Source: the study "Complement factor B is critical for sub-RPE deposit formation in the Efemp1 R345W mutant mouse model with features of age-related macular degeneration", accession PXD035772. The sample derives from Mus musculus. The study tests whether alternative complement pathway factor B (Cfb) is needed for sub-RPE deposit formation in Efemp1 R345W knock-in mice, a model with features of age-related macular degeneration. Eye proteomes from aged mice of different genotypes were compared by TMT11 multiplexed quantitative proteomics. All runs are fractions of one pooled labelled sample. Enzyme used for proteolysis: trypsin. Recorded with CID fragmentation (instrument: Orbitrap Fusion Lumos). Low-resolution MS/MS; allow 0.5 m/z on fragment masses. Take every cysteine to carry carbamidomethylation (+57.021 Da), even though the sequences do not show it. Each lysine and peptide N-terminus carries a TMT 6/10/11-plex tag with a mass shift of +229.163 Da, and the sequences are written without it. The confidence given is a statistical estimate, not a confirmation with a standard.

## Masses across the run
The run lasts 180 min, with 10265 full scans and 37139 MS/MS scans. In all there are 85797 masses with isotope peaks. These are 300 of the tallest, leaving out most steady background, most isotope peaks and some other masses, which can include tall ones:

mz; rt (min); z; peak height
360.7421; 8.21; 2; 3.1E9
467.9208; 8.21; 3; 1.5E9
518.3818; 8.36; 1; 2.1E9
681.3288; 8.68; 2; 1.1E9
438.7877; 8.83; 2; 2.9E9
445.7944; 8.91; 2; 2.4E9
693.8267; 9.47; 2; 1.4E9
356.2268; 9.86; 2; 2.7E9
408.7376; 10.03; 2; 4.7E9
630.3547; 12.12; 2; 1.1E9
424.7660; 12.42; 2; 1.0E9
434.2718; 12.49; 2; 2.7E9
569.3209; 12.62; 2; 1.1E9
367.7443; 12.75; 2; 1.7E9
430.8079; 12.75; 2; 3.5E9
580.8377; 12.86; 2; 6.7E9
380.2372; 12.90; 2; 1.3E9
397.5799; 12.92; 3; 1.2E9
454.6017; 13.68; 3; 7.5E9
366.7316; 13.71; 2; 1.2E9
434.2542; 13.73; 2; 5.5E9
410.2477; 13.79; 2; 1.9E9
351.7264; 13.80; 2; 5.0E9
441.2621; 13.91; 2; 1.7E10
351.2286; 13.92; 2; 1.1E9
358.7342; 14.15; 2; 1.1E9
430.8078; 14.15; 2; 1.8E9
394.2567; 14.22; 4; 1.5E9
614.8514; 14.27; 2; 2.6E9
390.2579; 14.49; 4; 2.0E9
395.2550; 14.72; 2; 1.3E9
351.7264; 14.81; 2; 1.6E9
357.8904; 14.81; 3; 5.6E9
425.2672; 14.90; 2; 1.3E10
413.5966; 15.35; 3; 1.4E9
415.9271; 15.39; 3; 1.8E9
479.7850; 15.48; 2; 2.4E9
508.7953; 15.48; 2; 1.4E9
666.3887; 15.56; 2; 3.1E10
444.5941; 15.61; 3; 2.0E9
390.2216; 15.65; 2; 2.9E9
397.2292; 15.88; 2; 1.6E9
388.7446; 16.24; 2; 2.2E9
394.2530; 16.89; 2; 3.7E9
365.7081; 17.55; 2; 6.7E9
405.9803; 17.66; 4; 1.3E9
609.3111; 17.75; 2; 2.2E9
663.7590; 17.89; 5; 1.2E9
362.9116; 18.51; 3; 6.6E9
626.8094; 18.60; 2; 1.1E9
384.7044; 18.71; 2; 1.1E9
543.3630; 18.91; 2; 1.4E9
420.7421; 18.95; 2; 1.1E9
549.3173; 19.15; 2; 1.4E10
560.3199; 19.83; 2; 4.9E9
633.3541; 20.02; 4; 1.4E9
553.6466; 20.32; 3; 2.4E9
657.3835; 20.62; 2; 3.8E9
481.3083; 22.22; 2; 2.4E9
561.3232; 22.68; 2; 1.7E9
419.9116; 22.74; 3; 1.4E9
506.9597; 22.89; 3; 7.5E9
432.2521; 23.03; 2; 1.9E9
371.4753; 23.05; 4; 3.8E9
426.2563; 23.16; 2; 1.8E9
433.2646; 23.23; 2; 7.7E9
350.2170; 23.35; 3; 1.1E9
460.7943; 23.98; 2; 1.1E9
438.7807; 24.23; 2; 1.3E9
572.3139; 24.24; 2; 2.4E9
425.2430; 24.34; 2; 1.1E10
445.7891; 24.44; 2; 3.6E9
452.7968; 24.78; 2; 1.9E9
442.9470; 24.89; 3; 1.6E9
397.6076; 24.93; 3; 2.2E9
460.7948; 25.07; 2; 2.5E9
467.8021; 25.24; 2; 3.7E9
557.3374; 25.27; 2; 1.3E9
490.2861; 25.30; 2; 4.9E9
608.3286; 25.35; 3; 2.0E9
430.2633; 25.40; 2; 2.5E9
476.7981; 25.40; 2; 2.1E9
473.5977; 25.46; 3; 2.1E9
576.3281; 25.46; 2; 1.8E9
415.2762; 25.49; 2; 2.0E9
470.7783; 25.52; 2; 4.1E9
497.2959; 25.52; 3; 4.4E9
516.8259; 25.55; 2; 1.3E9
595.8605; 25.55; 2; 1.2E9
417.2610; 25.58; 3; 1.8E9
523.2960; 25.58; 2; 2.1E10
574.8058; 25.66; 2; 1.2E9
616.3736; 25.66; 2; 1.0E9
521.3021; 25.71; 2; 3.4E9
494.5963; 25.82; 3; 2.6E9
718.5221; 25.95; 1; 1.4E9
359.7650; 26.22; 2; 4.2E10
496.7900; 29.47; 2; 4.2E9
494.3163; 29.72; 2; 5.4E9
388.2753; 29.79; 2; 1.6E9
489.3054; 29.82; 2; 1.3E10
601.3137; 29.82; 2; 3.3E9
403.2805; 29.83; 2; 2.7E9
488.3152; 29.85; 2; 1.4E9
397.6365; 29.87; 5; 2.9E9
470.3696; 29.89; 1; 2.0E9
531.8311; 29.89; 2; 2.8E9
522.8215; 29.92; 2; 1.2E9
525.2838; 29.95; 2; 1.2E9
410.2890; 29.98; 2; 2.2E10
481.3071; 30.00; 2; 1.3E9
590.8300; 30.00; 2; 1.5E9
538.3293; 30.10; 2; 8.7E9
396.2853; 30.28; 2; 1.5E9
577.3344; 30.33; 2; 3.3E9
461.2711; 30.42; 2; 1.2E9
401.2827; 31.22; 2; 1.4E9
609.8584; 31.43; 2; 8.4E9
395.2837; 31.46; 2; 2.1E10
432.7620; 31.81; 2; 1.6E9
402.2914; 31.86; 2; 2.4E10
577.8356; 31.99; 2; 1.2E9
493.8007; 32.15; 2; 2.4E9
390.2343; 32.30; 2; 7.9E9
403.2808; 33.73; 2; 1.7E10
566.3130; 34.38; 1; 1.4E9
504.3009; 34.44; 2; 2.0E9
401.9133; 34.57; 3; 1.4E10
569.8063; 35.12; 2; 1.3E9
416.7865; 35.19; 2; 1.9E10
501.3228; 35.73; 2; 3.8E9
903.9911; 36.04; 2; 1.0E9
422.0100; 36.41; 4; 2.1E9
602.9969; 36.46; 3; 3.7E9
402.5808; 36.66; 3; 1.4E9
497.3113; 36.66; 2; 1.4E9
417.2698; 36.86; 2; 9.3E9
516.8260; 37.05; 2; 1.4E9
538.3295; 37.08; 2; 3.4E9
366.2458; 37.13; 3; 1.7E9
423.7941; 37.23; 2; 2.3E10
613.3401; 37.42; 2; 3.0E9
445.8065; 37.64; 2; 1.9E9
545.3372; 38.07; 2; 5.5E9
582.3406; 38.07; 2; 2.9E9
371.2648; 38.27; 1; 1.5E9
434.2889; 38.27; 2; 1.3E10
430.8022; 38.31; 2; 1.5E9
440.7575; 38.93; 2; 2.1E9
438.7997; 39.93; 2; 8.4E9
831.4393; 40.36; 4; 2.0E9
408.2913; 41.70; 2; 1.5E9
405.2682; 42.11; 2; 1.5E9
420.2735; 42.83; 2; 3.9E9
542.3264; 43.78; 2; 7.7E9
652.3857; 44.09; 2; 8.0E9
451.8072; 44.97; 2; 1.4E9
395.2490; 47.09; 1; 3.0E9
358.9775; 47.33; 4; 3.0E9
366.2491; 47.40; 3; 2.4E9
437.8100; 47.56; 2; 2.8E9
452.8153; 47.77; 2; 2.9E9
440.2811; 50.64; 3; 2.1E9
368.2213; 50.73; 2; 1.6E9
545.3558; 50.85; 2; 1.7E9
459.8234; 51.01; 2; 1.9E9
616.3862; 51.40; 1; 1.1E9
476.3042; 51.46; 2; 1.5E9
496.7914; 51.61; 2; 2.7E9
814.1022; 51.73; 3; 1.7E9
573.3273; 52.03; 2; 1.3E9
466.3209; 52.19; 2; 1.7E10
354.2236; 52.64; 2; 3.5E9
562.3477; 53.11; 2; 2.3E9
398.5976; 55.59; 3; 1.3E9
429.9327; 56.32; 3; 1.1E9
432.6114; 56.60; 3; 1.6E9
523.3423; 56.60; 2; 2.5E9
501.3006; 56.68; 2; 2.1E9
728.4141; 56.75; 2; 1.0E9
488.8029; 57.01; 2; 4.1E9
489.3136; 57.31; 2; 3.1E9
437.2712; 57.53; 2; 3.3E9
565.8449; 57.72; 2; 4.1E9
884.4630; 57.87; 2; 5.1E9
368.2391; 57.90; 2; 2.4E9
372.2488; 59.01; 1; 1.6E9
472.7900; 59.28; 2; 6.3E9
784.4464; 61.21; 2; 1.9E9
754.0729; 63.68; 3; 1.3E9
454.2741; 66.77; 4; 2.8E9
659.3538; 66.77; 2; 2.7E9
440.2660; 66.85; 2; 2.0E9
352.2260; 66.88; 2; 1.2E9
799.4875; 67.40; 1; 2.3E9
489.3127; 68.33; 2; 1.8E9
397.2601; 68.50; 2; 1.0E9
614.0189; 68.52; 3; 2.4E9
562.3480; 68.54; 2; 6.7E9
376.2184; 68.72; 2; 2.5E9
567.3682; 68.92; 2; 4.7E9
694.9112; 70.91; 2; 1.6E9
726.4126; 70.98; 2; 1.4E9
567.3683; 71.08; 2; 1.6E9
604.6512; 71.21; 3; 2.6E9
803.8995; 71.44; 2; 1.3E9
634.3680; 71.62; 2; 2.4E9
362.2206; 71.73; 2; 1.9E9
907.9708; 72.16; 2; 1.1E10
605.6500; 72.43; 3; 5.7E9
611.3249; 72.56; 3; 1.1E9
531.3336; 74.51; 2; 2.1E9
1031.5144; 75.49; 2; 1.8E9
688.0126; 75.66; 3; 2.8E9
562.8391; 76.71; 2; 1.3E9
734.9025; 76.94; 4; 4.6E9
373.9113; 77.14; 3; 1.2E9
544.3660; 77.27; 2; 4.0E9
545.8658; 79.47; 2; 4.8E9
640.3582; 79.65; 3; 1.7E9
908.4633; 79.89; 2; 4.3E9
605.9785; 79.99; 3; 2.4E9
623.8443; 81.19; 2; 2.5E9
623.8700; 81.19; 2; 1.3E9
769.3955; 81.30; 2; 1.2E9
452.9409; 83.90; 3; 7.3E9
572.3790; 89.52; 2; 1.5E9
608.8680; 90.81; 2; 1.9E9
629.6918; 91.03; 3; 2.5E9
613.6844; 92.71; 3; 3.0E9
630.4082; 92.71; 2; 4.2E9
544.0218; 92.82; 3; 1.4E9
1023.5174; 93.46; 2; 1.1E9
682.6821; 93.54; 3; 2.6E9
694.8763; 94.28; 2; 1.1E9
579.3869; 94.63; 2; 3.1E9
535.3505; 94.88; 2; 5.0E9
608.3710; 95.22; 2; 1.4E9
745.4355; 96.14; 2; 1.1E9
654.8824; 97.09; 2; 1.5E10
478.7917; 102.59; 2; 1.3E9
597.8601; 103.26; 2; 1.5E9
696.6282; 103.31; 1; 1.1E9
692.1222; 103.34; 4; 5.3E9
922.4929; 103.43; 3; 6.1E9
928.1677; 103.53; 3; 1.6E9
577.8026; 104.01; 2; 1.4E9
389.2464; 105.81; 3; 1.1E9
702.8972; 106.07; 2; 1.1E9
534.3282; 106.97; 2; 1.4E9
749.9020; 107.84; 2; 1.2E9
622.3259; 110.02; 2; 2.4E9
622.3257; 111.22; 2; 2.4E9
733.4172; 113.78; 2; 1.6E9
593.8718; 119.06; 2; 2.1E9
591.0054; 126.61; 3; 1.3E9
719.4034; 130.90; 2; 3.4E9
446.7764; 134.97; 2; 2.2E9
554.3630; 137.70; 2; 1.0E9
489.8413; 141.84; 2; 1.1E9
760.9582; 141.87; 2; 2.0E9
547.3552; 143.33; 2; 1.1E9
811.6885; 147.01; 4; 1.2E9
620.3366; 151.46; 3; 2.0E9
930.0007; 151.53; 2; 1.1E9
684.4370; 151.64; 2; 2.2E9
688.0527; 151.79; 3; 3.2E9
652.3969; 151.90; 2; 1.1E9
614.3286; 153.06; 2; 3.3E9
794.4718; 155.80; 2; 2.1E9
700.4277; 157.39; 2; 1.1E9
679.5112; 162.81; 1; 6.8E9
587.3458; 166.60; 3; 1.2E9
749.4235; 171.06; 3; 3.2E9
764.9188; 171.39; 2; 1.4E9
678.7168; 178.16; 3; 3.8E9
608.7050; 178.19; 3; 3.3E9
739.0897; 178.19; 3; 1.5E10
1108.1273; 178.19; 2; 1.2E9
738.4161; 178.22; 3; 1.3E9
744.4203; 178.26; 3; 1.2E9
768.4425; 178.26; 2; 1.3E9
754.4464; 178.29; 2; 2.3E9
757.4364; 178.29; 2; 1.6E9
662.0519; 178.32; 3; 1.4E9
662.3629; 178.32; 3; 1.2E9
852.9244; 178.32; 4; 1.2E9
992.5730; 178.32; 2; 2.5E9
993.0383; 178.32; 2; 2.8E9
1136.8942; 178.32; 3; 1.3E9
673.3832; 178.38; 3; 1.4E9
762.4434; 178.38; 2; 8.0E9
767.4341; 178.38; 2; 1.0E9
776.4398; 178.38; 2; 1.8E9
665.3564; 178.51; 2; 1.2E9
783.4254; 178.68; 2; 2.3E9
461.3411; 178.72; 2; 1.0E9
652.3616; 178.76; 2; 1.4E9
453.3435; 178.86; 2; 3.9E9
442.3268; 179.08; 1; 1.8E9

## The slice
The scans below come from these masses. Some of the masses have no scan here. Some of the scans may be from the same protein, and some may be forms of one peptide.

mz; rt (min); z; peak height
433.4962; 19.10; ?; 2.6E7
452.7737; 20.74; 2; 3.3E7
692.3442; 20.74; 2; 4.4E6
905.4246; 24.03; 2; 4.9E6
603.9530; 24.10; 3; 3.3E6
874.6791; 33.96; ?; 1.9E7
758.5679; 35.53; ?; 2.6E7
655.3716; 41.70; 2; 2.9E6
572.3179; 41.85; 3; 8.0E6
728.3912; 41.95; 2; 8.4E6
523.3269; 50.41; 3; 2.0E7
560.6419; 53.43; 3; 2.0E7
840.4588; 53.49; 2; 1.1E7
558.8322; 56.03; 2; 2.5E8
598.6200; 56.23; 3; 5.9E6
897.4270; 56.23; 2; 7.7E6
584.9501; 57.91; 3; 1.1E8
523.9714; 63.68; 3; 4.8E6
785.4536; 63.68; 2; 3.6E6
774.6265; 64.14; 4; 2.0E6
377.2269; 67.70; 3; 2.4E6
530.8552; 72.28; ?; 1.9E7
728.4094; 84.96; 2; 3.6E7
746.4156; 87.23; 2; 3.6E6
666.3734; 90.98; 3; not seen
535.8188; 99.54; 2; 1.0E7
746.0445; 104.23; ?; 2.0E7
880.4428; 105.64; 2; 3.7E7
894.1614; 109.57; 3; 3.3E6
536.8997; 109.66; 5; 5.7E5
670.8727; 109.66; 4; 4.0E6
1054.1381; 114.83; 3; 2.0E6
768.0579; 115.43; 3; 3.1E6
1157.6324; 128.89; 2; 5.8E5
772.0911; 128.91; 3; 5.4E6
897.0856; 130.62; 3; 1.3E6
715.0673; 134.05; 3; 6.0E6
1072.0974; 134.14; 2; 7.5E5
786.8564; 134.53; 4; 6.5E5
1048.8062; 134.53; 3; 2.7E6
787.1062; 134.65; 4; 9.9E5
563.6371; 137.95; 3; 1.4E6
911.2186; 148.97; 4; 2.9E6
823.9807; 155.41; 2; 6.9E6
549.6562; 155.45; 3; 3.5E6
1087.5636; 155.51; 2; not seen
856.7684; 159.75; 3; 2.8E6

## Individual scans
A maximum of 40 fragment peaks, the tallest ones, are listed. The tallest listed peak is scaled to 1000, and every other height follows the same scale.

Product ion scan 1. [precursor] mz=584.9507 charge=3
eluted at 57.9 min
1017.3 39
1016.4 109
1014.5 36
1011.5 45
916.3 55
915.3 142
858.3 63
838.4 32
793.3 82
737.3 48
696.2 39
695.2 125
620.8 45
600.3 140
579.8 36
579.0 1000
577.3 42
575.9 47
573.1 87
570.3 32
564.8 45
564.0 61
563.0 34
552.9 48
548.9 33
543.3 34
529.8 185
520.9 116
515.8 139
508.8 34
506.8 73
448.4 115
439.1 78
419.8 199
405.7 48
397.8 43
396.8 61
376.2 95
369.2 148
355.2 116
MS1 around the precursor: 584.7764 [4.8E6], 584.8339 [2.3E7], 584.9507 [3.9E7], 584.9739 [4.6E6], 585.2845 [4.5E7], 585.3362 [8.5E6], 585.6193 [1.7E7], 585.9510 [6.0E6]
Candidate peptides: {"ELAGHTGYLSCCR": "99%"}
Peak assignments:
m/z 695.2: y5
m/z 858.3: y6
m/z 915.3: y7
m/z 1016.4: y8
m/z 508.8: y8^2+
m/z 543.3: b3
m/z 600.3: b4
m/z 737.3: b5
m/z 369.2: b5^2+
m/z 838.4: b6
m/z 419.8: b6^2+
m/z 448.4: b7^2+
m/z 529.8: b8^2+
m/z 520.9: b8-H2O^2+
m/z 620.8: b10-H2O^2+
m/z 579.0: parent-H2O^3+
m/z 696.2: y5 13C
m/z 916.3: y7 13C
m/z 1017.3: y8 13C

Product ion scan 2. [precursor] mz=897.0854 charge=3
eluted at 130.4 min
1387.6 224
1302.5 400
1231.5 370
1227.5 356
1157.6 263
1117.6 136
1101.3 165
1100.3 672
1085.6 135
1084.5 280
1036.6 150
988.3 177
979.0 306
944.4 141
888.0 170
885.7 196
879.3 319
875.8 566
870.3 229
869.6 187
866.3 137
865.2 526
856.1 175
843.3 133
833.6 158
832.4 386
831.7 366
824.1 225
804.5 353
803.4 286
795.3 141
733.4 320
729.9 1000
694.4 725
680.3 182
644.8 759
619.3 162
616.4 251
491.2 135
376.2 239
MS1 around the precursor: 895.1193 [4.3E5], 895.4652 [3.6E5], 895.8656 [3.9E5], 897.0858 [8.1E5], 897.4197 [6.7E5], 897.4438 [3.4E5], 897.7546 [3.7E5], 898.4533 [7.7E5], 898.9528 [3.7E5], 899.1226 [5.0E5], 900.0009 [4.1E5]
Candidate peptides: {"MVHDFEEGGGVAM(ox)GMYNQDK": "70%", "MVHDFEEGGGVAMGM(ox)YNQDK": "30%"}
The fragments leave the site open.
Peak assignments (top candidate):
m/z 376.2: y1
m/z 491.2: y2
m/z 619.3: y3
m/z 733.4: y4
m/z 1084.5: y7
m/z 1302.5: y9
m/z 988.3: b6
m/z 1117.6: b7
m/z 644.8: b10^2+
m/z 1387.6: b11
m/z 694.4: b11^2+
m/z 803.4: b13^2+
m/z 831.7: b14^2+
m/z 979.0: b16^2+
m/z 1100.3: b18^2+
m/z 1157.6: b19^2+
m/z 616.4: b9^2+ or y8^2+
m/z 729.9: y11^2+ or b12^2+
m/z 1231.5: y8 or b9
m/z 1085.6: y7 13C

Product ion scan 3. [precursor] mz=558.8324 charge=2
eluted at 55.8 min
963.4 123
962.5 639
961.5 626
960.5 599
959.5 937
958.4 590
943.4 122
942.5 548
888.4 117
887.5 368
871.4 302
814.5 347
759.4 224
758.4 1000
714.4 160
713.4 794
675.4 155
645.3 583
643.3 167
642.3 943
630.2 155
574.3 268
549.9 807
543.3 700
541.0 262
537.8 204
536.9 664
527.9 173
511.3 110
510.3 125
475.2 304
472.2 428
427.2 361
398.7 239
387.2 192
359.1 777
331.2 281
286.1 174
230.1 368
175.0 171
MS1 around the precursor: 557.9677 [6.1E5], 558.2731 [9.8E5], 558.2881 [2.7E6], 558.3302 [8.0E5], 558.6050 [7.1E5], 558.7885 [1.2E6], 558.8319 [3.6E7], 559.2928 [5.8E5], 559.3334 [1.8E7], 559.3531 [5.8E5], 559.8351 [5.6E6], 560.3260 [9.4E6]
Candidate peptides: {"ELAVATGAR": "99%"}
Peak assignments:
m/z 175.0: y1
m/z 475.2: y5
m/z 574.3: y6
m/z 645.3: y7
m/z 758.4: y8
m/z 359.1: b1
m/z 472.2: b2
m/z 543.3: b3
m/z 642.3: b4
m/z 713.4: b5
m/z 814.5: b6
m/z 871.4: b7
m/z 942.5: b8
m/z 286.1: y3-NH3
m/z 387.2: y4-NH3
m/z 331.2: a1
m/z 549.9: parent-H2O^2+
m/z 643.3: b4 13C
m/z 714.4: b5 13C
m/z 759.4: y8 13C
m/z 943.4: b8 13C

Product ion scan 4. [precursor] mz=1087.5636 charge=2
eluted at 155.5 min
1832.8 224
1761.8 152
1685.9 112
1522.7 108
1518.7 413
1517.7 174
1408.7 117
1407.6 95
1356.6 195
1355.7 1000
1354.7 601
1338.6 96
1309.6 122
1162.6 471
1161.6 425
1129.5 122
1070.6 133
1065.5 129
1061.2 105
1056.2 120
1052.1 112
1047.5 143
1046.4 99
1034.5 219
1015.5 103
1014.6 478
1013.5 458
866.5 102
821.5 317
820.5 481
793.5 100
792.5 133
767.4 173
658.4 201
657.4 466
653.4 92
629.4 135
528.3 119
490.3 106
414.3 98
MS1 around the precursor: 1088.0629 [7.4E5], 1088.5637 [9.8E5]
Candidate peptides: {"IANEYPEDFVNYNK": "99%"}
Peak assignments:
m/z 490.3: y2
m/z 653.4: y3
m/z 767.4: y4
m/z 866.5: y5
m/z 1013.5: y6
m/z 1354.7: y9
m/z 1517.7: y10
m/z 414.3: b2
m/z 528.3: b3
m/z 657.4: b4
m/z 820.5: b5
m/z 1046.4: b7
m/z 1161.6: b8
m/z 1407.6: b10
m/z 792.5: a5
m/z 629.4: y8^2+ or a4
m/z 658.4: b4 13C
m/z 821.5: b5 13C

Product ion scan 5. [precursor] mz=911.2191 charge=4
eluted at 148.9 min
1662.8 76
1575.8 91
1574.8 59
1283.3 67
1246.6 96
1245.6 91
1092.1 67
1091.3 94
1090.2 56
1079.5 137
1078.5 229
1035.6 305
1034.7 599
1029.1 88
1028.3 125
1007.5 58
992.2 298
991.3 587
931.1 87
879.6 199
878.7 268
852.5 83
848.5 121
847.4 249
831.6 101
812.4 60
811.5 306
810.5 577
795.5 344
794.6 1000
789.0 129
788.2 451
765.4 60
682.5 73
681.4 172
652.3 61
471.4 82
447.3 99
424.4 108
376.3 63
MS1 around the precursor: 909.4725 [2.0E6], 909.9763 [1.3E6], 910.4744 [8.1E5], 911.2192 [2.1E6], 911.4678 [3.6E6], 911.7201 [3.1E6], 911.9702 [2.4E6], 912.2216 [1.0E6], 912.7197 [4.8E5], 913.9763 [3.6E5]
Candidate peptides: {"QLPLEPGNPTGQISPQPAPPQEECPSSEAK": "90%"}
Peak assignments:
m/z 376.3: y1
m/z 447.3: y2
m/z 847.4: y6
m/z 424.4: y6^2+
m/z 1007.5: y7
m/z 794.6: y12^2+
m/z 878.7: y14^2+
m/z 991.3: y16^2+
m/z 1034.7: y17^2+
m/z 1091.3: y18^2+
m/z 471.4: b2
m/z 681.4: b4
m/z 810.5: b5
m/z 1078.5: b8
m/z 1574.8: b13
m/z 831.6: b14^2+
m/z 1028.3: b18^2+
m/z 682.5: b4 13C
m/z 811.5: b5 13C
m/z 848.5: y6 13C
m/z 1079.5: b8 13C

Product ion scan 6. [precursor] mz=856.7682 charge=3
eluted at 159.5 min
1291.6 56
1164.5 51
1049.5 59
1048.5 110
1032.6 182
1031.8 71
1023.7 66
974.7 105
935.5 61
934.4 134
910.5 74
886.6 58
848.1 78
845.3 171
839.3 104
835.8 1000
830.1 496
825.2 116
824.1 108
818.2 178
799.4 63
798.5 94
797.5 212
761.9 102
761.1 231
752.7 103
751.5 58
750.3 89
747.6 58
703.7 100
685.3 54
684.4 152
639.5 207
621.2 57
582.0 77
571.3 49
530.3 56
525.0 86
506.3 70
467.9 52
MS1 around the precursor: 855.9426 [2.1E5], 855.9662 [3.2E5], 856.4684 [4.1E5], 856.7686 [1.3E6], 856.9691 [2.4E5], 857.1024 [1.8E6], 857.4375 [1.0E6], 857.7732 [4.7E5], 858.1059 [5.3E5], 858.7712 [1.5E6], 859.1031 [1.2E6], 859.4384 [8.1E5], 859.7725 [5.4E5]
Candidate peptides: {"EVLLLHNNDQDNALEDLM(ox)AR": "99%"}
Peak assignments:
m/z 506.3: y4
m/z 621.2: y5
m/z 750.3: y6
m/z 934.4: y8
m/z 1048.5: y9
m/z 1291.6: y11
m/z 886.6: y15^2+
m/z 571.3: b3
m/z 684.4: b4
m/z 797.5: b5
m/z 639.5: b9^2+
m/z 974.7: b15^2+
m/z 525.0: b7^2+ or y9^2+
m/z 703.7: b10^2+ or y12^2+
m/z 761.1: b11^2+ or y13^2+
m/z 818.2: b12^2+ or y14^2+
m/z 685.3: b4 13C
m/z 798.5: b5 13C
m/z 935.5: y8 13C
m/z 1049.5: y9 13C

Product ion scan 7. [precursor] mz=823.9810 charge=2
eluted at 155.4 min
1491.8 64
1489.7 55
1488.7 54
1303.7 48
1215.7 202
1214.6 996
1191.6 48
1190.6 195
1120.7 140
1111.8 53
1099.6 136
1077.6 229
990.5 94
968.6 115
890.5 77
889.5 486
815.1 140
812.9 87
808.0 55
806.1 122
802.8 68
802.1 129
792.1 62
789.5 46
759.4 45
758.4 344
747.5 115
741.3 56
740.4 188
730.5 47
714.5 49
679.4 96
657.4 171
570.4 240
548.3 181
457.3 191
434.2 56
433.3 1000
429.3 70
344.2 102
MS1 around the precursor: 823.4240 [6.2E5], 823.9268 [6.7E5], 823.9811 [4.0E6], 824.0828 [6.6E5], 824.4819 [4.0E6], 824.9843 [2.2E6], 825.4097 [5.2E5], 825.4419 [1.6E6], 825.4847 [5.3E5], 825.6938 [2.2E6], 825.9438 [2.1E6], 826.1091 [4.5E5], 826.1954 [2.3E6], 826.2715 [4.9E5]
Candidate peptides: {"NILSTPIMN(deam)GK": "99%"}
Peak assignments:
m/z 433.3: y2
m/z 548.3: y3
m/z 679.4: y4
m/z 889.5: y6
m/z 990.5: y7
m/z 1077.6: y8
m/z 1190.6: y9
m/z 1303.7: y10
m/z 344.2: b1
m/z 457.3: b2
m/z 570.4: b3
m/z 657.4: b4
m/z 758.4: b5
m/z 968.6: b7
m/z 1099.6: b8
m/z 1214.6: b9
m/z 740.4: b5-H2O
m/z 429.3: a2
m/z 730.5: a5
m/z 815.1: parent-H2O^2+
m/z 434.2: y2 13C
m/z 759.4: b5 13C
m/z 890.5: y6 13C
m/z 1191.6: y9 13C
m/z 1215.7: b9 13C

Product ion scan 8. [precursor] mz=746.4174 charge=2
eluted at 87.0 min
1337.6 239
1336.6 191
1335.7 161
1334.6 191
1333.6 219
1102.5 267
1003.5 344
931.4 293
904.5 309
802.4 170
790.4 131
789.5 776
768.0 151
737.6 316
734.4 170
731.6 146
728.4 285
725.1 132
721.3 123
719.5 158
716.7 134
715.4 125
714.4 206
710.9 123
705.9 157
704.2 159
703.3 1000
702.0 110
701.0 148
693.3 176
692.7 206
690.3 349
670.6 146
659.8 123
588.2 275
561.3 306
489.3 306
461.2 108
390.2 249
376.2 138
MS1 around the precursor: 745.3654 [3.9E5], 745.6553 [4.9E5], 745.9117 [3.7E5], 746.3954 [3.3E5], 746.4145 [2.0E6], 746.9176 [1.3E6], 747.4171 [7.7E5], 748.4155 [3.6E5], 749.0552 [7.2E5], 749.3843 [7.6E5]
Candidate peptides: {"CVVDVEANK": "99%"}
Peak assignments:
m/z 376.2: y1
m/z 561.3: y3
m/z 690.3: y4
m/z 789.5: y5
m/z 904.5: y6
m/z 1003.5: y7
m/z 1102.5: y8
m/z 390.2: b1
m/z 489.3: b2
m/z 588.2: b3
m/z 703.3: b4
m/z 802.4: b5
m/z 931.4: b6
m/z 461.2: a2
m/z 737.6: parent-H2O^2+
m/z 704.2: b4 13C
m/z 790.4: y5 13C

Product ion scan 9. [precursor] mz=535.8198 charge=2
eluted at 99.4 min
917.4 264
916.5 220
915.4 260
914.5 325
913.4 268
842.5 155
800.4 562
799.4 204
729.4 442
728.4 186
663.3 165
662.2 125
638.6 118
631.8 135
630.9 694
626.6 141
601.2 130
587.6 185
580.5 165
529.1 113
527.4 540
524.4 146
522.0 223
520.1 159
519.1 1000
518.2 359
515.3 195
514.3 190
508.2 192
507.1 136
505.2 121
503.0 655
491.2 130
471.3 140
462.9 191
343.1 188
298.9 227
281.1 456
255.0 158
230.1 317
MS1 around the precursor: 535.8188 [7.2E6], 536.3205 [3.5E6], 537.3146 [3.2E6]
Candidate peptides: {"LQAWAPR": "90%"}
Peak assignments:
m/z 529.1: y4
m/z 471.3: b2
m/z 799.4: b5
m/z 255.0: y2-NH3
m/z 524.4: b3-H2O
m/z 514.3: a3
m/z 343.1: y3 or b1
m/z 728.4: b4 or y6

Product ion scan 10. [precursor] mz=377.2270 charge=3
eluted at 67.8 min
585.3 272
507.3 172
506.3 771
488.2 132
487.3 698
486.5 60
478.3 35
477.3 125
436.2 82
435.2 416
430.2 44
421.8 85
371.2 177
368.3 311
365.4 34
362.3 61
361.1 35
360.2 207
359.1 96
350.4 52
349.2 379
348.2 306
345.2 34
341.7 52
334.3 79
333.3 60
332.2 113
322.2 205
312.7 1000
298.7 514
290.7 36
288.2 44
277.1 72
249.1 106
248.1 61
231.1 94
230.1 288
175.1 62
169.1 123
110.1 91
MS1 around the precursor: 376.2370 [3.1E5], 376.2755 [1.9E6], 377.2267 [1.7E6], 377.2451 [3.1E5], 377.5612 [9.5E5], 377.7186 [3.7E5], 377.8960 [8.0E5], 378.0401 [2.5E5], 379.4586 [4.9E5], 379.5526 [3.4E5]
Candidate peptides: {"SLGHAFIR": "99%"}
Peak assignments:
m/z 175.1: y1
m/z 288.2: y2
m/z 435.2: y3
m/z 506.3: y4
m/z 322.2: y5^2+
m/z 430.2: b2
m/z 487.3: b3
m/z 312.7: b4^2+
m/z 348.2: b5^2+
m/z 421.8: b6^2+
m/z 371.2: parent-H2O^3+
m/z 110.1: Imm-H
m/z 436.2: y3 13C
m/z 488.2: b3 13C
m/z 507.3: y4 13C

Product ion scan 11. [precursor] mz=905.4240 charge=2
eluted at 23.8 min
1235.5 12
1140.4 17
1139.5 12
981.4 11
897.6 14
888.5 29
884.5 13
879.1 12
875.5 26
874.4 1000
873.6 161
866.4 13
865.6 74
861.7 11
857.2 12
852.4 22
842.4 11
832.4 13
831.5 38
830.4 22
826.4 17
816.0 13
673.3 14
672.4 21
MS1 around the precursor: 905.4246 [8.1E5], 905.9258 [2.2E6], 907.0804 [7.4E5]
Candidate peptides: {"M(ox)SINCEGTPGQQSR": "90%"}
Peak assignments:
m/z 672.4: y6
m/z 830.4: y8

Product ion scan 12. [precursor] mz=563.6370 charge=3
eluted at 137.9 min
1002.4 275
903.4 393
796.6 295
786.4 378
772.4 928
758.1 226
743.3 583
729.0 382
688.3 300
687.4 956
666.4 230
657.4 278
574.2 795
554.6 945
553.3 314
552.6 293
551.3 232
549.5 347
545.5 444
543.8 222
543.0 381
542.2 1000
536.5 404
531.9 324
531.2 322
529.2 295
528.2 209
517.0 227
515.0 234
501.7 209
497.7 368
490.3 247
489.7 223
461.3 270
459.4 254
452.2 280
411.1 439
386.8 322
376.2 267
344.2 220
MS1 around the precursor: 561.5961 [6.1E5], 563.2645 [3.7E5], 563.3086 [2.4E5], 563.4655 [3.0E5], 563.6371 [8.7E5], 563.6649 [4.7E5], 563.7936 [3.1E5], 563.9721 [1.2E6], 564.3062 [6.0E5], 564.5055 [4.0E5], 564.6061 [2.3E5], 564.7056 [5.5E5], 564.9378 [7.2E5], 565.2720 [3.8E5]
Candidate peptides: {"DIAQDMVLYHVR": "99%"}
Peak assignments:
m/z 411.1: y3
m/z 574.2: y4
m/z 687.4: y5
m/z 344.2: y5^2+
m/z 786.4: y6
m/z 459.4: y7^2+
m/z 517.0: y8^2+
m/z 529.2: b3
m/z 657.4: b4
m/z 772.4: b5
m/z 903.4: b6
m/z 452.2: b6^2+
m/z 1002.4: b7
m/z 501.7: b7^2+
m/z 758.1: b11^2+
m/z 688.3: y5 13C

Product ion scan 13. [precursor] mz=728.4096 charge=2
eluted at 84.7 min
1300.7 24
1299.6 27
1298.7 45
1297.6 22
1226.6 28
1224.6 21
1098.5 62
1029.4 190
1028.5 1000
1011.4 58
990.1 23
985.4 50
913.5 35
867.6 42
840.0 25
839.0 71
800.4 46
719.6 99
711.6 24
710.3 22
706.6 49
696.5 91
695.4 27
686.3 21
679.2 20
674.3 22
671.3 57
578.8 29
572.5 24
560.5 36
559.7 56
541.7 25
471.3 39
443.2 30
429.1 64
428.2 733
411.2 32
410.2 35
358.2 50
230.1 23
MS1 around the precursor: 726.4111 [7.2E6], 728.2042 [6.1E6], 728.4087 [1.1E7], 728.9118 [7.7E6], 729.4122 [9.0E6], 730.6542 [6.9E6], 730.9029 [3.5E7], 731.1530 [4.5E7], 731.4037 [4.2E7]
Candidate peptides: {"QITNNIDPVGR": "99%"}
Peak assignments:
m/z 428.2: y4
m/z 985.4: y9
m/z 1098.5: y10
m/z 358.2: b1
m/z 471.3: b2
m/z 686.3: b4
m/z 800.4: b5
m/z 913.5: b6
m/z 1028.5: b7
m/z 1224.6: b9
m/z 410.2: y4-H2O
m/z 1011.4: b7-NH3
m/z 443.2: a2
m/z 719.6: parent-H2O^2+
m/z 429.1: y4 13C
m/z 1029.4: b7 13C

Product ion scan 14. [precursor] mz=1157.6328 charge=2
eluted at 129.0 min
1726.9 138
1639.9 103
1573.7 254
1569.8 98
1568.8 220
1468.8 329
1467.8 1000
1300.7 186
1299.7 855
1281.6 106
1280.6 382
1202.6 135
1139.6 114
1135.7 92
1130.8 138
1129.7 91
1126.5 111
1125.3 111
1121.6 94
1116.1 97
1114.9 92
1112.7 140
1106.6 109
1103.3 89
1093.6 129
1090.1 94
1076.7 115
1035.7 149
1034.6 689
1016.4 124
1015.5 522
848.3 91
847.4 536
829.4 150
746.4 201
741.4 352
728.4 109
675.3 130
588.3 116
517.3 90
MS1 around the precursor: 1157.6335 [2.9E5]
Candidate peptides: {"DATASATPAPPAPPVPPVSSVR": "90%"}
Peak assignments:
m/z 741.4: y7
m/z 1034.6: y10
m/z 1202.6: y12
m/z 1299.7: y13
m/z 1467.8: y15
m/z 1568.8: y16
m/z 1639.9: y17
m/z 1726.9: y18
m/z 517.3: b3
m/z 588.3: b4
m/z 675.3: b5
m/z 746.4: b6
m/z 847.4: b7
m/z 1015.5: b9
m/z 1280.6: b12
m/z 1573.7: b15
m/z 728.4: b6-H2O
m/z 829.4: b7-H2O
m/z 848.3: b7 13C
m/z 1016.4: b9 13C
m/z 1035.7: y10 13C
m/z 1281.6: b12 13C
m/z 1300.7: y13 13C
m/z 1468.8: y15 13C
m/z 1569.8: y16 13C

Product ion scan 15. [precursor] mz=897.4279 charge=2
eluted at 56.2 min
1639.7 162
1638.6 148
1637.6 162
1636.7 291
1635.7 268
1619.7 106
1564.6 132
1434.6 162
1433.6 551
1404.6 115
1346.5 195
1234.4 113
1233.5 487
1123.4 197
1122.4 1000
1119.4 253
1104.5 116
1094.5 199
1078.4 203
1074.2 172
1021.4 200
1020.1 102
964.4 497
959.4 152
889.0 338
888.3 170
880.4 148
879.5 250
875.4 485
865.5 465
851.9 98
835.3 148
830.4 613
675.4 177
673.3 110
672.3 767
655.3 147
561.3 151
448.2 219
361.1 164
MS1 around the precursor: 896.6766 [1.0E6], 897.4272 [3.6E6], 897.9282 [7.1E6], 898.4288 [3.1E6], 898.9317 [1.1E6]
Candidate peptides: {"MSINCEGTPGQQSR": "99%"}
Peak assignments:
m/z 672.3: y6
m/z 830.4: y8
m/z 959.4: y9
m/z 1119.4: y10
m/z 1233.5: y11
m/z 1346.5: y12
m/z 1433.6: y13
m/z 361.1: b1
m/z 448.2: b2
m/z 561.3: b3
m/z 675.4: b4
m/z 835.3: b5
m/z 964.4: b6
m/z 1021.4: b7
m/z 1122.4: b8
m/z 1404.6: b11
m/z 1619.7: b13
m/z 655.3: y6-NH3
m/z 1104.5: b8-H2O
m/z 1094.5: a8
m/z 888.3: parent-H2O^2+
m/z 673.3: y6 13C
m/z 1123.4: b8 13C
m/z 1234.4: y11 13C
m/z 1434.6: y13 13C

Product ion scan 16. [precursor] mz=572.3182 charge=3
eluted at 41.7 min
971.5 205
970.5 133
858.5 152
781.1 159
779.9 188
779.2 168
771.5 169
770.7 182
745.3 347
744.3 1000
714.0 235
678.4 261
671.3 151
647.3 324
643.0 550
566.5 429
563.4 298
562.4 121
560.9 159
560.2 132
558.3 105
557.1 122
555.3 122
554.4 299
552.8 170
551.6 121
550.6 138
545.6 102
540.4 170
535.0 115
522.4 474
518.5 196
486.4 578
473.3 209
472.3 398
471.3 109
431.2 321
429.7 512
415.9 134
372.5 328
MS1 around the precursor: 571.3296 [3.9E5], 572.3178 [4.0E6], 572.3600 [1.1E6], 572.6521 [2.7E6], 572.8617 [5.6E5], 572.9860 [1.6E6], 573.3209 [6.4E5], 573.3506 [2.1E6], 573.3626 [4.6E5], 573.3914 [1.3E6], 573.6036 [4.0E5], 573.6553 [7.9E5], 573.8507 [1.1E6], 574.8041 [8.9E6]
Candidate peptides: {"RLQGSSLPSEAANR": "99%"}
Peak assignments:
m/z 431.2: y4
m/z 560.2: y5
m/z 647.3: y6
m/z 744.3: y7
m/z 372.5: y7^2+
m/z 858.5: b6
m/z 971.5: b7
m/z 486.4: b7^2+
m/z 535.0: b8^2+
m/z 643.0: b10^2+
m/z 678.4: b11^2+
m/z 714.0: b12^2+
m/z 471.3: a2
m/z 429.7: y8^2+ or b6^2+
m/z 566.5: parent-H2O^3+
m/z 745.3: y7 13C

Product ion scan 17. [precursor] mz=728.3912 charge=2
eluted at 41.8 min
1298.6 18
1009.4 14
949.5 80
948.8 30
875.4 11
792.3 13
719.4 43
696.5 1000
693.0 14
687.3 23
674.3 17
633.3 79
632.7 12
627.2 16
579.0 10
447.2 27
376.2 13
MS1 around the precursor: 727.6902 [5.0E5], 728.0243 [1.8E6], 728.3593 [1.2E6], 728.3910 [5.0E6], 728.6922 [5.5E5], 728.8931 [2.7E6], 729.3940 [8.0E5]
Candidate peptides: {"SSLM(ox)SEEAK": "90%"}
Peak assignments:
m/z 447.2: y2
m/z 1009.4: b7
m/z 687.3: y4-H2O
m/z 719.4: parent-H2O^2+

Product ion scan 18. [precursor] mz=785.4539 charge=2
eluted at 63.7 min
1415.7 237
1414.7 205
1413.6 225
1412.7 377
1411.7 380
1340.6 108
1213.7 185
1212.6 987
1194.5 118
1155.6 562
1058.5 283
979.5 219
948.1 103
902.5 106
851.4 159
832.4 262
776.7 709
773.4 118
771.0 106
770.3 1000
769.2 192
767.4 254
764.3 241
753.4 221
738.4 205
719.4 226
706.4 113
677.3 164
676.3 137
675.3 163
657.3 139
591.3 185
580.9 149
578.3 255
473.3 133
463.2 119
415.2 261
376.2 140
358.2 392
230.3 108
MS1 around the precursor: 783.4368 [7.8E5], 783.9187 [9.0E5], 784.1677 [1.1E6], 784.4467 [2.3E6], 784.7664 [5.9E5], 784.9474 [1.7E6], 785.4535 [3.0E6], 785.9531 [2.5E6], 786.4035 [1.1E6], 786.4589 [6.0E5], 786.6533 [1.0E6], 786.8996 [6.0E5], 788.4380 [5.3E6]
Candidate peptides: {"QGPPELQQSK": "99%"}
Peak assignments:
m/z 376.2: y1
m/z 463.2: y2
m/z 719.4: y4
m/z 832.4: y5
m/z 1058.5: y7
m/z 1155.6: y8
m/z 578.3: y8^2+
m/z 1212.6: y9
m/z 415.2: b2
m/z 738.4: b5
m/z 851.4: b6
m/z 979.5: b7
m/z 1194.5: b9
m/z 358.2: b1 or y1-H2O
m/z 591.3: y3 or b4-H2O
m/z 776.7: parent-H2O^2+
m/z 1213.7: y9 13C

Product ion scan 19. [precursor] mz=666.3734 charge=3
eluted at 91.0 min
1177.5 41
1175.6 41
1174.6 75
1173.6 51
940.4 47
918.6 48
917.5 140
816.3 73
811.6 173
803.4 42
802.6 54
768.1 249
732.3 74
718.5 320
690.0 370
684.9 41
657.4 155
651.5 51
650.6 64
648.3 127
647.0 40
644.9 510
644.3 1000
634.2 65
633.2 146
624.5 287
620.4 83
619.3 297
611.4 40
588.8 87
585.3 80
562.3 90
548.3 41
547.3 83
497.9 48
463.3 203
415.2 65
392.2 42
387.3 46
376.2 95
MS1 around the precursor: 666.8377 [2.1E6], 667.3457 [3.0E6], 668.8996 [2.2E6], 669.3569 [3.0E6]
Candidate peptides: {"DNTHPAEVTALGVSK": "99%"}
Peak assignments:
m/z 376.2: y1
m/z 463.3: y2
m/z 562.3: y3
m/z 619.3: y4
m/z 732.3: y5
m/z 497.9: b7^2+
m/z 547.3: b8^2+
m/z 633.2: b10^2+
m/z 690.0: b11^2+
m/z 718.5: b12^2+
m/z 768.1: b13^2+
m/z 811.6: b14^2+
m/z 1177.5: b9-NH3
m/z 588.8: b9-H2O^2+
m/z 624.5: b10-H2O^2+
m/z 802.6: b14-H2O^2+
m/z 620.4: y4 13C

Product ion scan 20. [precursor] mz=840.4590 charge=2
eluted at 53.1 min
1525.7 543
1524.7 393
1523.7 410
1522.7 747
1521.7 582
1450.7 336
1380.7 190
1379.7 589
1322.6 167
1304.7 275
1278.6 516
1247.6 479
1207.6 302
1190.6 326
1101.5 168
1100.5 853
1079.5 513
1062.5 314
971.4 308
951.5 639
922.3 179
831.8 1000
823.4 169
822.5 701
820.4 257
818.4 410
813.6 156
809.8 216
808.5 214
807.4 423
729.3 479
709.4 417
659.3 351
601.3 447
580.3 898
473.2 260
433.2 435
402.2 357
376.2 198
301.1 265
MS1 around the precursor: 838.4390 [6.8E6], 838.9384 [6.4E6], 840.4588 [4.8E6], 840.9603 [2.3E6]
Candidate peptides: {"ATAQQNQEFGK": "99%"}
Peak assignments:
m/z 376.2: y1
m/z 433.2: y2
m/z 580.3: y3
m/z 709.4: y4
m/z 951.5: y6
m/z 1079.5: y7
m/z 1207.6: y8
m/z 1278.6: y9
m/z 1379.7: y10
m/z 301.1: b1
m/z 402.2: b2
m/z 473.2: b3
m/z 601.3: b4
m/z 729.3: b5
m/z 971.4: b7
m/z 1100.5: b8
m/z 1247.6: b9
m/z 1304.7: b10
m/z 820.4: y5-NH3
m/z 831.8: parent-H2O^2+
m/z 1101.5: b8 13C
m/z 1380.7: y10 13C

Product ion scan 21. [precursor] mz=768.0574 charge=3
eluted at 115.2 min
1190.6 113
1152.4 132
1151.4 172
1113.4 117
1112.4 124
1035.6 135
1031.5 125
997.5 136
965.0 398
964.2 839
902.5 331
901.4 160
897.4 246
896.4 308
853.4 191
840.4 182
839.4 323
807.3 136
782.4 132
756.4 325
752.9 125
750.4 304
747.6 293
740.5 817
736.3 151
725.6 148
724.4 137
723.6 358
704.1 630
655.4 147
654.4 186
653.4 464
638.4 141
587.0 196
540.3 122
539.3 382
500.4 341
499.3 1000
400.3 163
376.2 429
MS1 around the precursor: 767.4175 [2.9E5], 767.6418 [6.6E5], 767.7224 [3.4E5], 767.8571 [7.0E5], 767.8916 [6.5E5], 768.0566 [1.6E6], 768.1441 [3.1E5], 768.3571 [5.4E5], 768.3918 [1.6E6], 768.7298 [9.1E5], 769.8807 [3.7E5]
Candidate peptides: {"GLVPAGESSYDTGGENYK": "99%"}
Peak assignments:
m/z 376.2: y1
m/z 539.3: y2
m/z 653.4: y3
m/z 782.4: y4
m/z 839.4: y5
m/z 896.4: y6
m/z 997.5: y7
m/z 1112.4: y8
m/z 638.4: y9^2+
m/z 725.6: y11^2+
m/z 902.5: y15^2+
m/z 400.3: b2
m/z 499.3: b3
m/z 853.4: b7
m/z 1190.6: b10
m/z 704.1: b12^2+
m/z 964.2: b17^2+
m/z 587.0: b10-H2O^2+
m/z 723.6: b13-H2O^2+
m/z 500.4: b3 13C
m/z 540.3: y2 13C
m/z 654.4: y3 13C
m/z 840.4: y5 13C

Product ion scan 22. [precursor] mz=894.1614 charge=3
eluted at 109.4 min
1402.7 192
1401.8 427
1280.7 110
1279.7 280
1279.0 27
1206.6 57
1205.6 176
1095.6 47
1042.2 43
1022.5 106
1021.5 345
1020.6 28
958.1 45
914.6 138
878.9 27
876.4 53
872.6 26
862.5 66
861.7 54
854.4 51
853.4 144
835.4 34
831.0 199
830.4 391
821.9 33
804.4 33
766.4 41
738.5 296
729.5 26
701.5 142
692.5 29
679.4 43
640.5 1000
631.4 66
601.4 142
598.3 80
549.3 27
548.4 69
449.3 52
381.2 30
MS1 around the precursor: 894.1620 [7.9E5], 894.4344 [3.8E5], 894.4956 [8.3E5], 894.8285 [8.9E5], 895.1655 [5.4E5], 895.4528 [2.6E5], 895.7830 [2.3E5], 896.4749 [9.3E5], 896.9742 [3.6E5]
Candidate peptides: {"EPAAPASPAPSPVPSPTPAQPQK": "90%"}
Peak assignments:
m/z 601.4: y3
m/z 449.3: y6^2+
m/z 1095.6: y8
m/z 548.4: y8^2+
m/z 1279.7: y10
m/z 640.5: y10^2+
m/z 738.5: y12^2+
m/z 830.4: y14^2+
m/z 914.6: y16^2+
m/z 958.1: y17^2+
m/z 1042.2: y19^2+
m/z 598.3: b4
m/z 766.4: b6
m/z 853.4: b7
m/z 1021.5: b9
m/z 1205.6: b11
m/z 1401.8: b13
m/z 701.5: b13^2+
m/z 835.4: b7-H2O
m/z 692.5: b13-H2O^2+
m/z 854.4: b7 13C
m/z 1022.5: b9 13C
m/z 1206.6: b11 13C
m/z 1280.7: y10 13C
m/z 1402.7: b13 13C

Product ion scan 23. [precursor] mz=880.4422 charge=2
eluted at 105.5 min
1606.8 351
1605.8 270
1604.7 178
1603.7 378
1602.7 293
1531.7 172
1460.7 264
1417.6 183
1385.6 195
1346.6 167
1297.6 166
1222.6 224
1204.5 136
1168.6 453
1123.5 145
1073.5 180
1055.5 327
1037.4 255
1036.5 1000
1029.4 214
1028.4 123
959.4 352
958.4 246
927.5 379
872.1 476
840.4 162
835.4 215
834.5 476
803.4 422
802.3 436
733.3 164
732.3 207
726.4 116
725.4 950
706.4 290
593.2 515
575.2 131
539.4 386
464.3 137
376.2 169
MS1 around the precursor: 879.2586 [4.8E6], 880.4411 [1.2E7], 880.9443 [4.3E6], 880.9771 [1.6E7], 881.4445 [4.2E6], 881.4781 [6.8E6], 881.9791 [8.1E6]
Candidate peptides: {"NACLNPEGNLCIR": "40%"}
Peak assignments:
m/z 732.3: y6
m/z 958.4: y8
m/z 593.2: y10^2+
m/z 575.2: b3
m/z 802.3: b5
m/z 1028.4: b7

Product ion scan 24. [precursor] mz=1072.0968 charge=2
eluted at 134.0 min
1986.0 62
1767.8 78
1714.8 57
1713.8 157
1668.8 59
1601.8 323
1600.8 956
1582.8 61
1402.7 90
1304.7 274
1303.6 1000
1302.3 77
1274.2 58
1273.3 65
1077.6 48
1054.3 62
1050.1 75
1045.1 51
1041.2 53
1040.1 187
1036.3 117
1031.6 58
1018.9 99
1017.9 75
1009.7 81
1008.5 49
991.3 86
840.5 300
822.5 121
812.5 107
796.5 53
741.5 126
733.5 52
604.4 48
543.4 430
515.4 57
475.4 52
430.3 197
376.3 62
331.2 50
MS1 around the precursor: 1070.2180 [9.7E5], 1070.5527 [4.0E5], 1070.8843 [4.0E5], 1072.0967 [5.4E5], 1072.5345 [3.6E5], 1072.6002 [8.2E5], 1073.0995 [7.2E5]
Candidate peptides: {"TVLPTVPESQEEEVK": "99%"}
Peak assignments:
m/z 376.3: y1
m/z 475.4: y2
m/z 604.4: y3
m/z 733.5: y4
m/z 1077.6: y7
m/z 1303.6: y9
m/z 1402.7: y10
m/z 1600.8: y12
m/z 1713.8: y13
m/z 331.2: b1
m/z 430.3: b2
m/z 543.4: b3
m/z 741.5: b5
m/z 840.5: b6
m/z 1668.8: b13
m/z 1767.8: b14
m/z 1582.8: y12-H2O
m/z 822.5: b6-H2O
m/z 515.4: a3
m/z 812.5: a6
m/z 1304.7: y9 13C
m/z 1601.8: y12 13C
m/z 1714.8: y13 13C

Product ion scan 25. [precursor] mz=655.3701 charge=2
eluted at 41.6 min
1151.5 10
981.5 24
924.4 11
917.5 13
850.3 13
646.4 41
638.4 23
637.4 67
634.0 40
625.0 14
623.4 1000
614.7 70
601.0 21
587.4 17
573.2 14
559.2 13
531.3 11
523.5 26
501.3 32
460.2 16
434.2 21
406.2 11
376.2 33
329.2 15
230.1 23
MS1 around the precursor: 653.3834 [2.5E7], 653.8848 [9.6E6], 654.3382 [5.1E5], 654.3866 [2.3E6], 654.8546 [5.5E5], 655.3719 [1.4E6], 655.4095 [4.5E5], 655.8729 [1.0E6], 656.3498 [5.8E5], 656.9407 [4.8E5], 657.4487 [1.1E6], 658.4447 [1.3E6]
Candidate peptides: {"VMAQQM(ox)K": "90%"}
Peak assignments:
m/z 376.2: y1
m/z 523.5: y2
m/z 981.5: y6
m/z 329.2: b1
m/z 460.2: b2
m/z 531.3: b3
m/z 646.4: parent-H2O^2+

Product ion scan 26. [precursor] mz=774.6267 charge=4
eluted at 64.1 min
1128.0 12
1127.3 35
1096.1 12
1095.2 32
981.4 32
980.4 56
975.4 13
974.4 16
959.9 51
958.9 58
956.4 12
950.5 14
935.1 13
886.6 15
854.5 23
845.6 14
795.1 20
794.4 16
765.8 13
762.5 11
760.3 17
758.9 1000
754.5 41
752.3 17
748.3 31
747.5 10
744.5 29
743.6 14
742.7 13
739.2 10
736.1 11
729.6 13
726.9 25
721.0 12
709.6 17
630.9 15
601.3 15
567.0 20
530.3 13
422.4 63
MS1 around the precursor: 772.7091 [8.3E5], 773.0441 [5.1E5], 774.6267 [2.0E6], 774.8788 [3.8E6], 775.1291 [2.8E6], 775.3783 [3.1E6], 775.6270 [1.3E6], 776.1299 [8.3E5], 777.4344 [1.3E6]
Candidate peptides: {"GAVRDDCEQM(ox)TGLCSCRPGVAGPK": "90%"}
Peak assignments:
m/z 854.5: y7
m/z 1127.3: y18^2+
m/z 422.4: b6^2+
m/z 567.0: b8^2+

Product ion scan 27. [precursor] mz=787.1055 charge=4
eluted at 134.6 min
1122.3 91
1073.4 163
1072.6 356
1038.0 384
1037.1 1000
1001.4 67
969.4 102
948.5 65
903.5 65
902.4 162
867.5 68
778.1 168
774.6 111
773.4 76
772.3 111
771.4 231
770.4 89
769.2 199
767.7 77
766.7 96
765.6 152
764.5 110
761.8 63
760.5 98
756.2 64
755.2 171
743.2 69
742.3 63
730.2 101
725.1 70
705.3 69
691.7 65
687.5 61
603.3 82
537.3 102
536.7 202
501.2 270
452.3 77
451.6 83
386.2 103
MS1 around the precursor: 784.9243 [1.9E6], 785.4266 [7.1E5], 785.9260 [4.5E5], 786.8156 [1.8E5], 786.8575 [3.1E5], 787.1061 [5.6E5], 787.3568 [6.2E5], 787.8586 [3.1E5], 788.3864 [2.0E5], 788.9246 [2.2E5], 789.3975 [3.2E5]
Candidate peptides: {"NVCPAMVAPVCGSDASTYSNECELQR as its M+1 isotope": "90%"}
Peak assignments:
m/z 705.3: y5
m/z 948.5: y7
m/z 1037.1: y18^2+
m/z 1122.3: y20^2+
m/z 603.3: b3
m/z 771.4: b5
m/z 386.2: b5^2+
m/z 902.4: b6
m/z 1001.4: b7
m/z 778.1: b13-H2O^2+ or y13-H2O^2+
m/z 1072.6: b8 or y19^2+
m/z 772.3: b5 13C
m/z 903.5: b6 13C

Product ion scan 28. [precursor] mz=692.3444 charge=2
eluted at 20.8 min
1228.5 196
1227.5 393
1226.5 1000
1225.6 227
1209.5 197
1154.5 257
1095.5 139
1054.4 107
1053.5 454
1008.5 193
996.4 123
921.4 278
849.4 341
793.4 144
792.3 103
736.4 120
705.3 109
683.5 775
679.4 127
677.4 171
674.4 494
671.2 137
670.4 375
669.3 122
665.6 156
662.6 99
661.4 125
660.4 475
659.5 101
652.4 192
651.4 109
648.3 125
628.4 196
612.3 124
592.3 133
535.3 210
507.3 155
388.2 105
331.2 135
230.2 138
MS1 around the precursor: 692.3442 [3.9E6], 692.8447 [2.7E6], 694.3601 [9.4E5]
Candidate peptides: {"TGFGSGGQSSGGR": "99%"}
Peak assignments:
m/z 648.3: y7
m/z 705.3: y8
m/z 792.3: y9
m/z 849.4: y10
m/z 996.4: y11
m/z 1053.5: y12
m/z 331.2: b1
m/z 388.2: b2
m/z 535.3: b3
m/z 592.3: b4
m/z 679.4: b5
m/z 736.4: b6
m/z 793.4: b7
m/z 921.4: b8
m/z 1008.5: b9
m/z 1095.5: b10
m/z 1209.5: b12
m/z 507.3: a3
m/z 651.4: a5
m/z 683.5: parent-H2O^2+
m/z 1054.4: y12 13C

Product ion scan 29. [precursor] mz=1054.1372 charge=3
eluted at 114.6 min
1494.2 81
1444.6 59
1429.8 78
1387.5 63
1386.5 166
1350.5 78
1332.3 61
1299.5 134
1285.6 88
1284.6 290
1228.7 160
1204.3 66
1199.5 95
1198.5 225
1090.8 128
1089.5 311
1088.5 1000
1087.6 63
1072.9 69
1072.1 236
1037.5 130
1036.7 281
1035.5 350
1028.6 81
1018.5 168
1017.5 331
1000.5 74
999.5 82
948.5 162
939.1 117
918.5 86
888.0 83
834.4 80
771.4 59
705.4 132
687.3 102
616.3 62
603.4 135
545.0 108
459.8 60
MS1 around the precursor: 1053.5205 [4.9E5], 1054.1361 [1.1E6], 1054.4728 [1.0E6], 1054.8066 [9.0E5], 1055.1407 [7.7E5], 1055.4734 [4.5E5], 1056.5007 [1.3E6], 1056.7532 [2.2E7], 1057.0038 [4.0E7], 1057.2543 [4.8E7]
Candidate peptides: {"NVCPAM(ox)VAPVCGSDASTYSNECELQR": "99%"}
Peak assignments:
m/z 705.4: y5
m/z 834.4: y6
m/z 948.5: y7
m/z 1035.5: y8
m/z 1198.5: y9
m/z 1299.5: y10
m/z 1386.5: y11
m/z 939.1: y16^2+
m/z 1036.7: y18^2+
m/z 603.4: b3
m/z 771.4: b5
m/z 918.5: b6
m/z 459.8: b6^2+
m/z 1017.5: b7
m/z 1088.5: b8
m/z 1284.6: b10
m/z 1444.6: b11
m/z 888.0: b15^2+
m/z 1228.7: b21^2+
m/z 1429.8: b24^2+
m/z 687.3: y5-H2O
m/z 1350.5: y24-H2O^2+
m/z 999.5: b7-H2O
m/z 1018.5: b7 13C
m/z 1089.5: b8 13C
m/z 1199.5: y9 13C
m/z 1285.6: b10 13C
m/z 1387.5: y11 13C

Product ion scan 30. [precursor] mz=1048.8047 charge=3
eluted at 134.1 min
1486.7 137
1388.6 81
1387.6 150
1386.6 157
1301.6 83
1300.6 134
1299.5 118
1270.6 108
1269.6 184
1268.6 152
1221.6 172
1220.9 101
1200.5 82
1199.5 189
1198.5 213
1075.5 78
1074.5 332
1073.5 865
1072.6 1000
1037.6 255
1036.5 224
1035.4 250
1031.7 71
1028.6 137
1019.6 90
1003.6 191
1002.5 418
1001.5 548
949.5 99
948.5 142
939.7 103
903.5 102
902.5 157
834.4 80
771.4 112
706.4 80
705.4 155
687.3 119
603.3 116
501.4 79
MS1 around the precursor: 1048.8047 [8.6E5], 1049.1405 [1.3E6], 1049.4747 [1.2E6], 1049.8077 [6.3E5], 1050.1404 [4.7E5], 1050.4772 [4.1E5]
Against scan 29, the neutral mass is about 16.00 Da lighter. Shared peaks include scan 29's b5, y5, y6, y7, y8, y9, y10 and y11. Moved by the same mass, divided by the ion's charge: scan 29's b6 to 902.5, b7 to 1001.5, b10 to 1268.6, b21^2+ to 1220.9.
Candidate peptides: {"NVCPAMVAPVCGSDASTYSNECELQR": "99%"}
Peak assignments:
m/z 705.4: y5
m/z 834.4: y6
m/z 948.5: y7
m/z 1035.4: y8
m/z 1198.5: y9
m/z 1299.5: y10
m/z 1386.6: y11
m/z 603.3: b3
m/z 771.4: b5
m/z 902.5: b6
m/z 1001.5: b7
m/z 501.4: b7^2+
m/z 1268.6: b10
m/z 1220.9: b21^2+
m/z 1300.6: b22^2+
m/z 687.3: y5-H2O
m/z 1072.6: b8 or y19^2+
m/z 706.4: y5 13C
m/z 903.5: b6 13C
m/z 949.5: y7 13C
m/z 1002.5: b7 13C
m/z 1199.5: y9 13C
m/z 1387.6: y11 13C

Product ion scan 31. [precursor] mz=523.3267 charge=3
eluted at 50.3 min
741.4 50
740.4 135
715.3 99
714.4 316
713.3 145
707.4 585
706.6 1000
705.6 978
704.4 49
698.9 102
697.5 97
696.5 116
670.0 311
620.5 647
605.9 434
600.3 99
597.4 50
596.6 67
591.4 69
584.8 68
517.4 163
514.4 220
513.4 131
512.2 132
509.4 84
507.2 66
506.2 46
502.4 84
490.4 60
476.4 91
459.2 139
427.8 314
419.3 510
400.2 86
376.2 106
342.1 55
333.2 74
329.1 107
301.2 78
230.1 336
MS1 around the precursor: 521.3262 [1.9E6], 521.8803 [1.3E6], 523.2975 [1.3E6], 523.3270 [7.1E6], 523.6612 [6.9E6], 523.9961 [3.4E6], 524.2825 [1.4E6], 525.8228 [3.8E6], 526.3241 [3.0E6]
Candidate peptides: {"VAISNPPQRK": "98%"}
Peak assignments:
m/z 376.2: y1
m/z 427.8: y5^2+
m/z 584.8: y8^2+
m/z 620.5: y9^2+
m/z 329.1: b1
m/z 400.2: b2
m/z 600.3: b4
m/z 714.4: b5
m/z 740.4: y4-NH3
m/z 301.2: a1
m/z 517.4: parent-H2O^3+
m/z 715.3: b5 13C
m/z 741.4: y4-NH3 13C

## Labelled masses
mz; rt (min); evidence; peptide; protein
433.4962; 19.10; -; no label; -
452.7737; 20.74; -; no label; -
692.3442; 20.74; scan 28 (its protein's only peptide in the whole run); TGFGSGGQSSGGR; Krt2 (or a close relative) (rests on one peptide)
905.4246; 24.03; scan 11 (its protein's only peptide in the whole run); M(ox)SINCEGTPGQQSR; Cfp (rests on one peptide)
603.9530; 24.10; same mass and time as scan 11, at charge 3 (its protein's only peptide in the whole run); M(ox)SINCEGTPGQQSR; Cfp (rests on one peptide)
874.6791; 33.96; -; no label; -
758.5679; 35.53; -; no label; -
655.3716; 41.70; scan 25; VMAQQM(ox)K; Plcl1
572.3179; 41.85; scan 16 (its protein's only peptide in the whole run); RLQGSSLPSEAANR; Trappc9 (rests on one peptide)
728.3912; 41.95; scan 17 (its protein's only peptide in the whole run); SSLM(ox)SEEAK; Stx8 (rests on one peptide)
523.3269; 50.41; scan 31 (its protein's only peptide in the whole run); VAISNPPQRK; Sart3 (rests on one peptide)
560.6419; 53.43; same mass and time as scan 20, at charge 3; ATAQQNQEFGK; Tnks1bp1
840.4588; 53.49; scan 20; ATAQQNQEFGK; Tnks1bp1
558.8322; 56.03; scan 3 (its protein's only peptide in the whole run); ELAVATGAR; Rgs9bp (rests on one peptide)
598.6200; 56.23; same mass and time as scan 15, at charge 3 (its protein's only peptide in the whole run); MSINCEGTPGQQSR; Cfp (rests on one peptide)
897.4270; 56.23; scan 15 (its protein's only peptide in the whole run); MSINCEGTPGQQSR; Cfp (rests on one peptide)
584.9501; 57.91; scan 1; ELAGHTGYLSCCR; Gnb1
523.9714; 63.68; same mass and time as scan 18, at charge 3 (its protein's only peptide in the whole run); QGPPELQQSK; Emilin2 (rests on one peptide)
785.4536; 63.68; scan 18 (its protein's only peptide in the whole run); QGPPELQQSK; Emilin2 (rests on one peptide)
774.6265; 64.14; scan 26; GAVRDDCEQM(ox)TGLCSCRPGVAGPK; Agrn
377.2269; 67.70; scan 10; SLGHAFIR; Abhd10
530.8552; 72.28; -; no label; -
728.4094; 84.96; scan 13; QITNNIDPVGR; Gnb1
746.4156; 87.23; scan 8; CVVDVEANK; Kif13b
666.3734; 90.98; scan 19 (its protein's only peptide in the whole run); DNTHPAEVTALGVSK; Wdfy3 (rests on one peptide)
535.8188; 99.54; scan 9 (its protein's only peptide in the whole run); LQAWAPR; Jsrp1 (rests on one peptide)
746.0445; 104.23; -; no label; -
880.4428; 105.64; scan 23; NACLNPEGNLCIR (only a guess); Adh7, if the peptide is right
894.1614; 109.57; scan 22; EPAAPASPAPSPVPSPTPAQPQK; Map7d1
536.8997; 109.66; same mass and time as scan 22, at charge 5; EPAAPASPAPSPVPSPTPAQPQK; Map7d1
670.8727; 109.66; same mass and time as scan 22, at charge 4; EPAAPASPAPSPVPSPTPAQPQK; Map7d1
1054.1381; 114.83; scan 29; NVCPAM(ox)VAPVCGSDASTYSNECELQR; Agrn
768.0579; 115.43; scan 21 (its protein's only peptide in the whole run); GLVPAGESSYDTGGENYK; Ltbp1 (rests on one peptide)
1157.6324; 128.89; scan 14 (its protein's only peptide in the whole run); DATASATPAPPAPPVPPVSSVR; Jmy (rests on one peptide)
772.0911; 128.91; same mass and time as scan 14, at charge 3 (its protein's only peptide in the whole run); DATASATPAPPAPPVPPVSSVR; Jmy (rests on one peptide)
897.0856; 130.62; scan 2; MVHDFEEGGGVAM(ox)GMYNQDK (site uncertain); Idh1
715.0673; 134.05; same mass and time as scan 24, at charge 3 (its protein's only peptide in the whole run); TVLPTVPESQEEEVK; Zc3h11a (rests on one peptide)
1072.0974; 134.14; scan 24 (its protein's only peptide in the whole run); TVLPTVPESQEEEVK; Zc3h11a (rests on one peptide)
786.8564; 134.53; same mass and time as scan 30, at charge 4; NVCPAMVAPVCGSDASTYSNECELQR; Agrn
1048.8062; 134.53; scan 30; NVCPAMVAPVCGSDASTYSNECELQR; Agrn
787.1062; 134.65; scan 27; NVCPAMVAPVCGSDASTYSNECELQR as its M+1 isotope; Agrn
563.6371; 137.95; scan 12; DIAQDMVLYHVR; Pde6b
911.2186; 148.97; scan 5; QLPLEPGNPTGQISPQPAPPQEECPSSEAK; Map7d1
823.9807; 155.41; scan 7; NILSTPIMN(deam)GK; Pde6b
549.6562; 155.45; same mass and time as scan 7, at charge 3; NILSTPIMN(deam)GK; Pde6b
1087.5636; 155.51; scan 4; IANEYPEDFVNYNK; Plcl1
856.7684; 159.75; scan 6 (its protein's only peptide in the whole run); EVLLLHNNDQDNALEDLM(ox)AR; Ubap1 (rests on one peptide)

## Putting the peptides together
- Scans 1 and 13: 2 peptides of Guanine nucleotide-binding protein G(I)/G(S)/G(T) subunit beta-1 (Gnb1, P62874). These scans cover residues 32-42 and 138-150 of its 340 residues.
- Scans 4 and 25: 2 peptides of Inactive phospholipase C-like protein 1 (Plcl1, Q3USB7). These scans cover residues 503-509 and 624-637 of its 1096 residues.
- Scans 5 and 22: 2 peptides of MAP7 domain-containing protein 1 (Map7d1, A2AJI0). These scans cover residues 65-94 and 538-560 of its 846 residues.
- Scans 7 and 12: 2 peptides of Rod cGMP-specific 3',5'-cyclic phosphodiesterase subunit beta (Pde6b, P23440). These scans cover residues 174-184 and 446-457 of its 856 residues.
- Scans 26, 27, 29 and 30: 2 peptides of Agrin (Agrn, A2ASQ1). These scans cover residues 95-120 and 748-771 of its 1950 residues.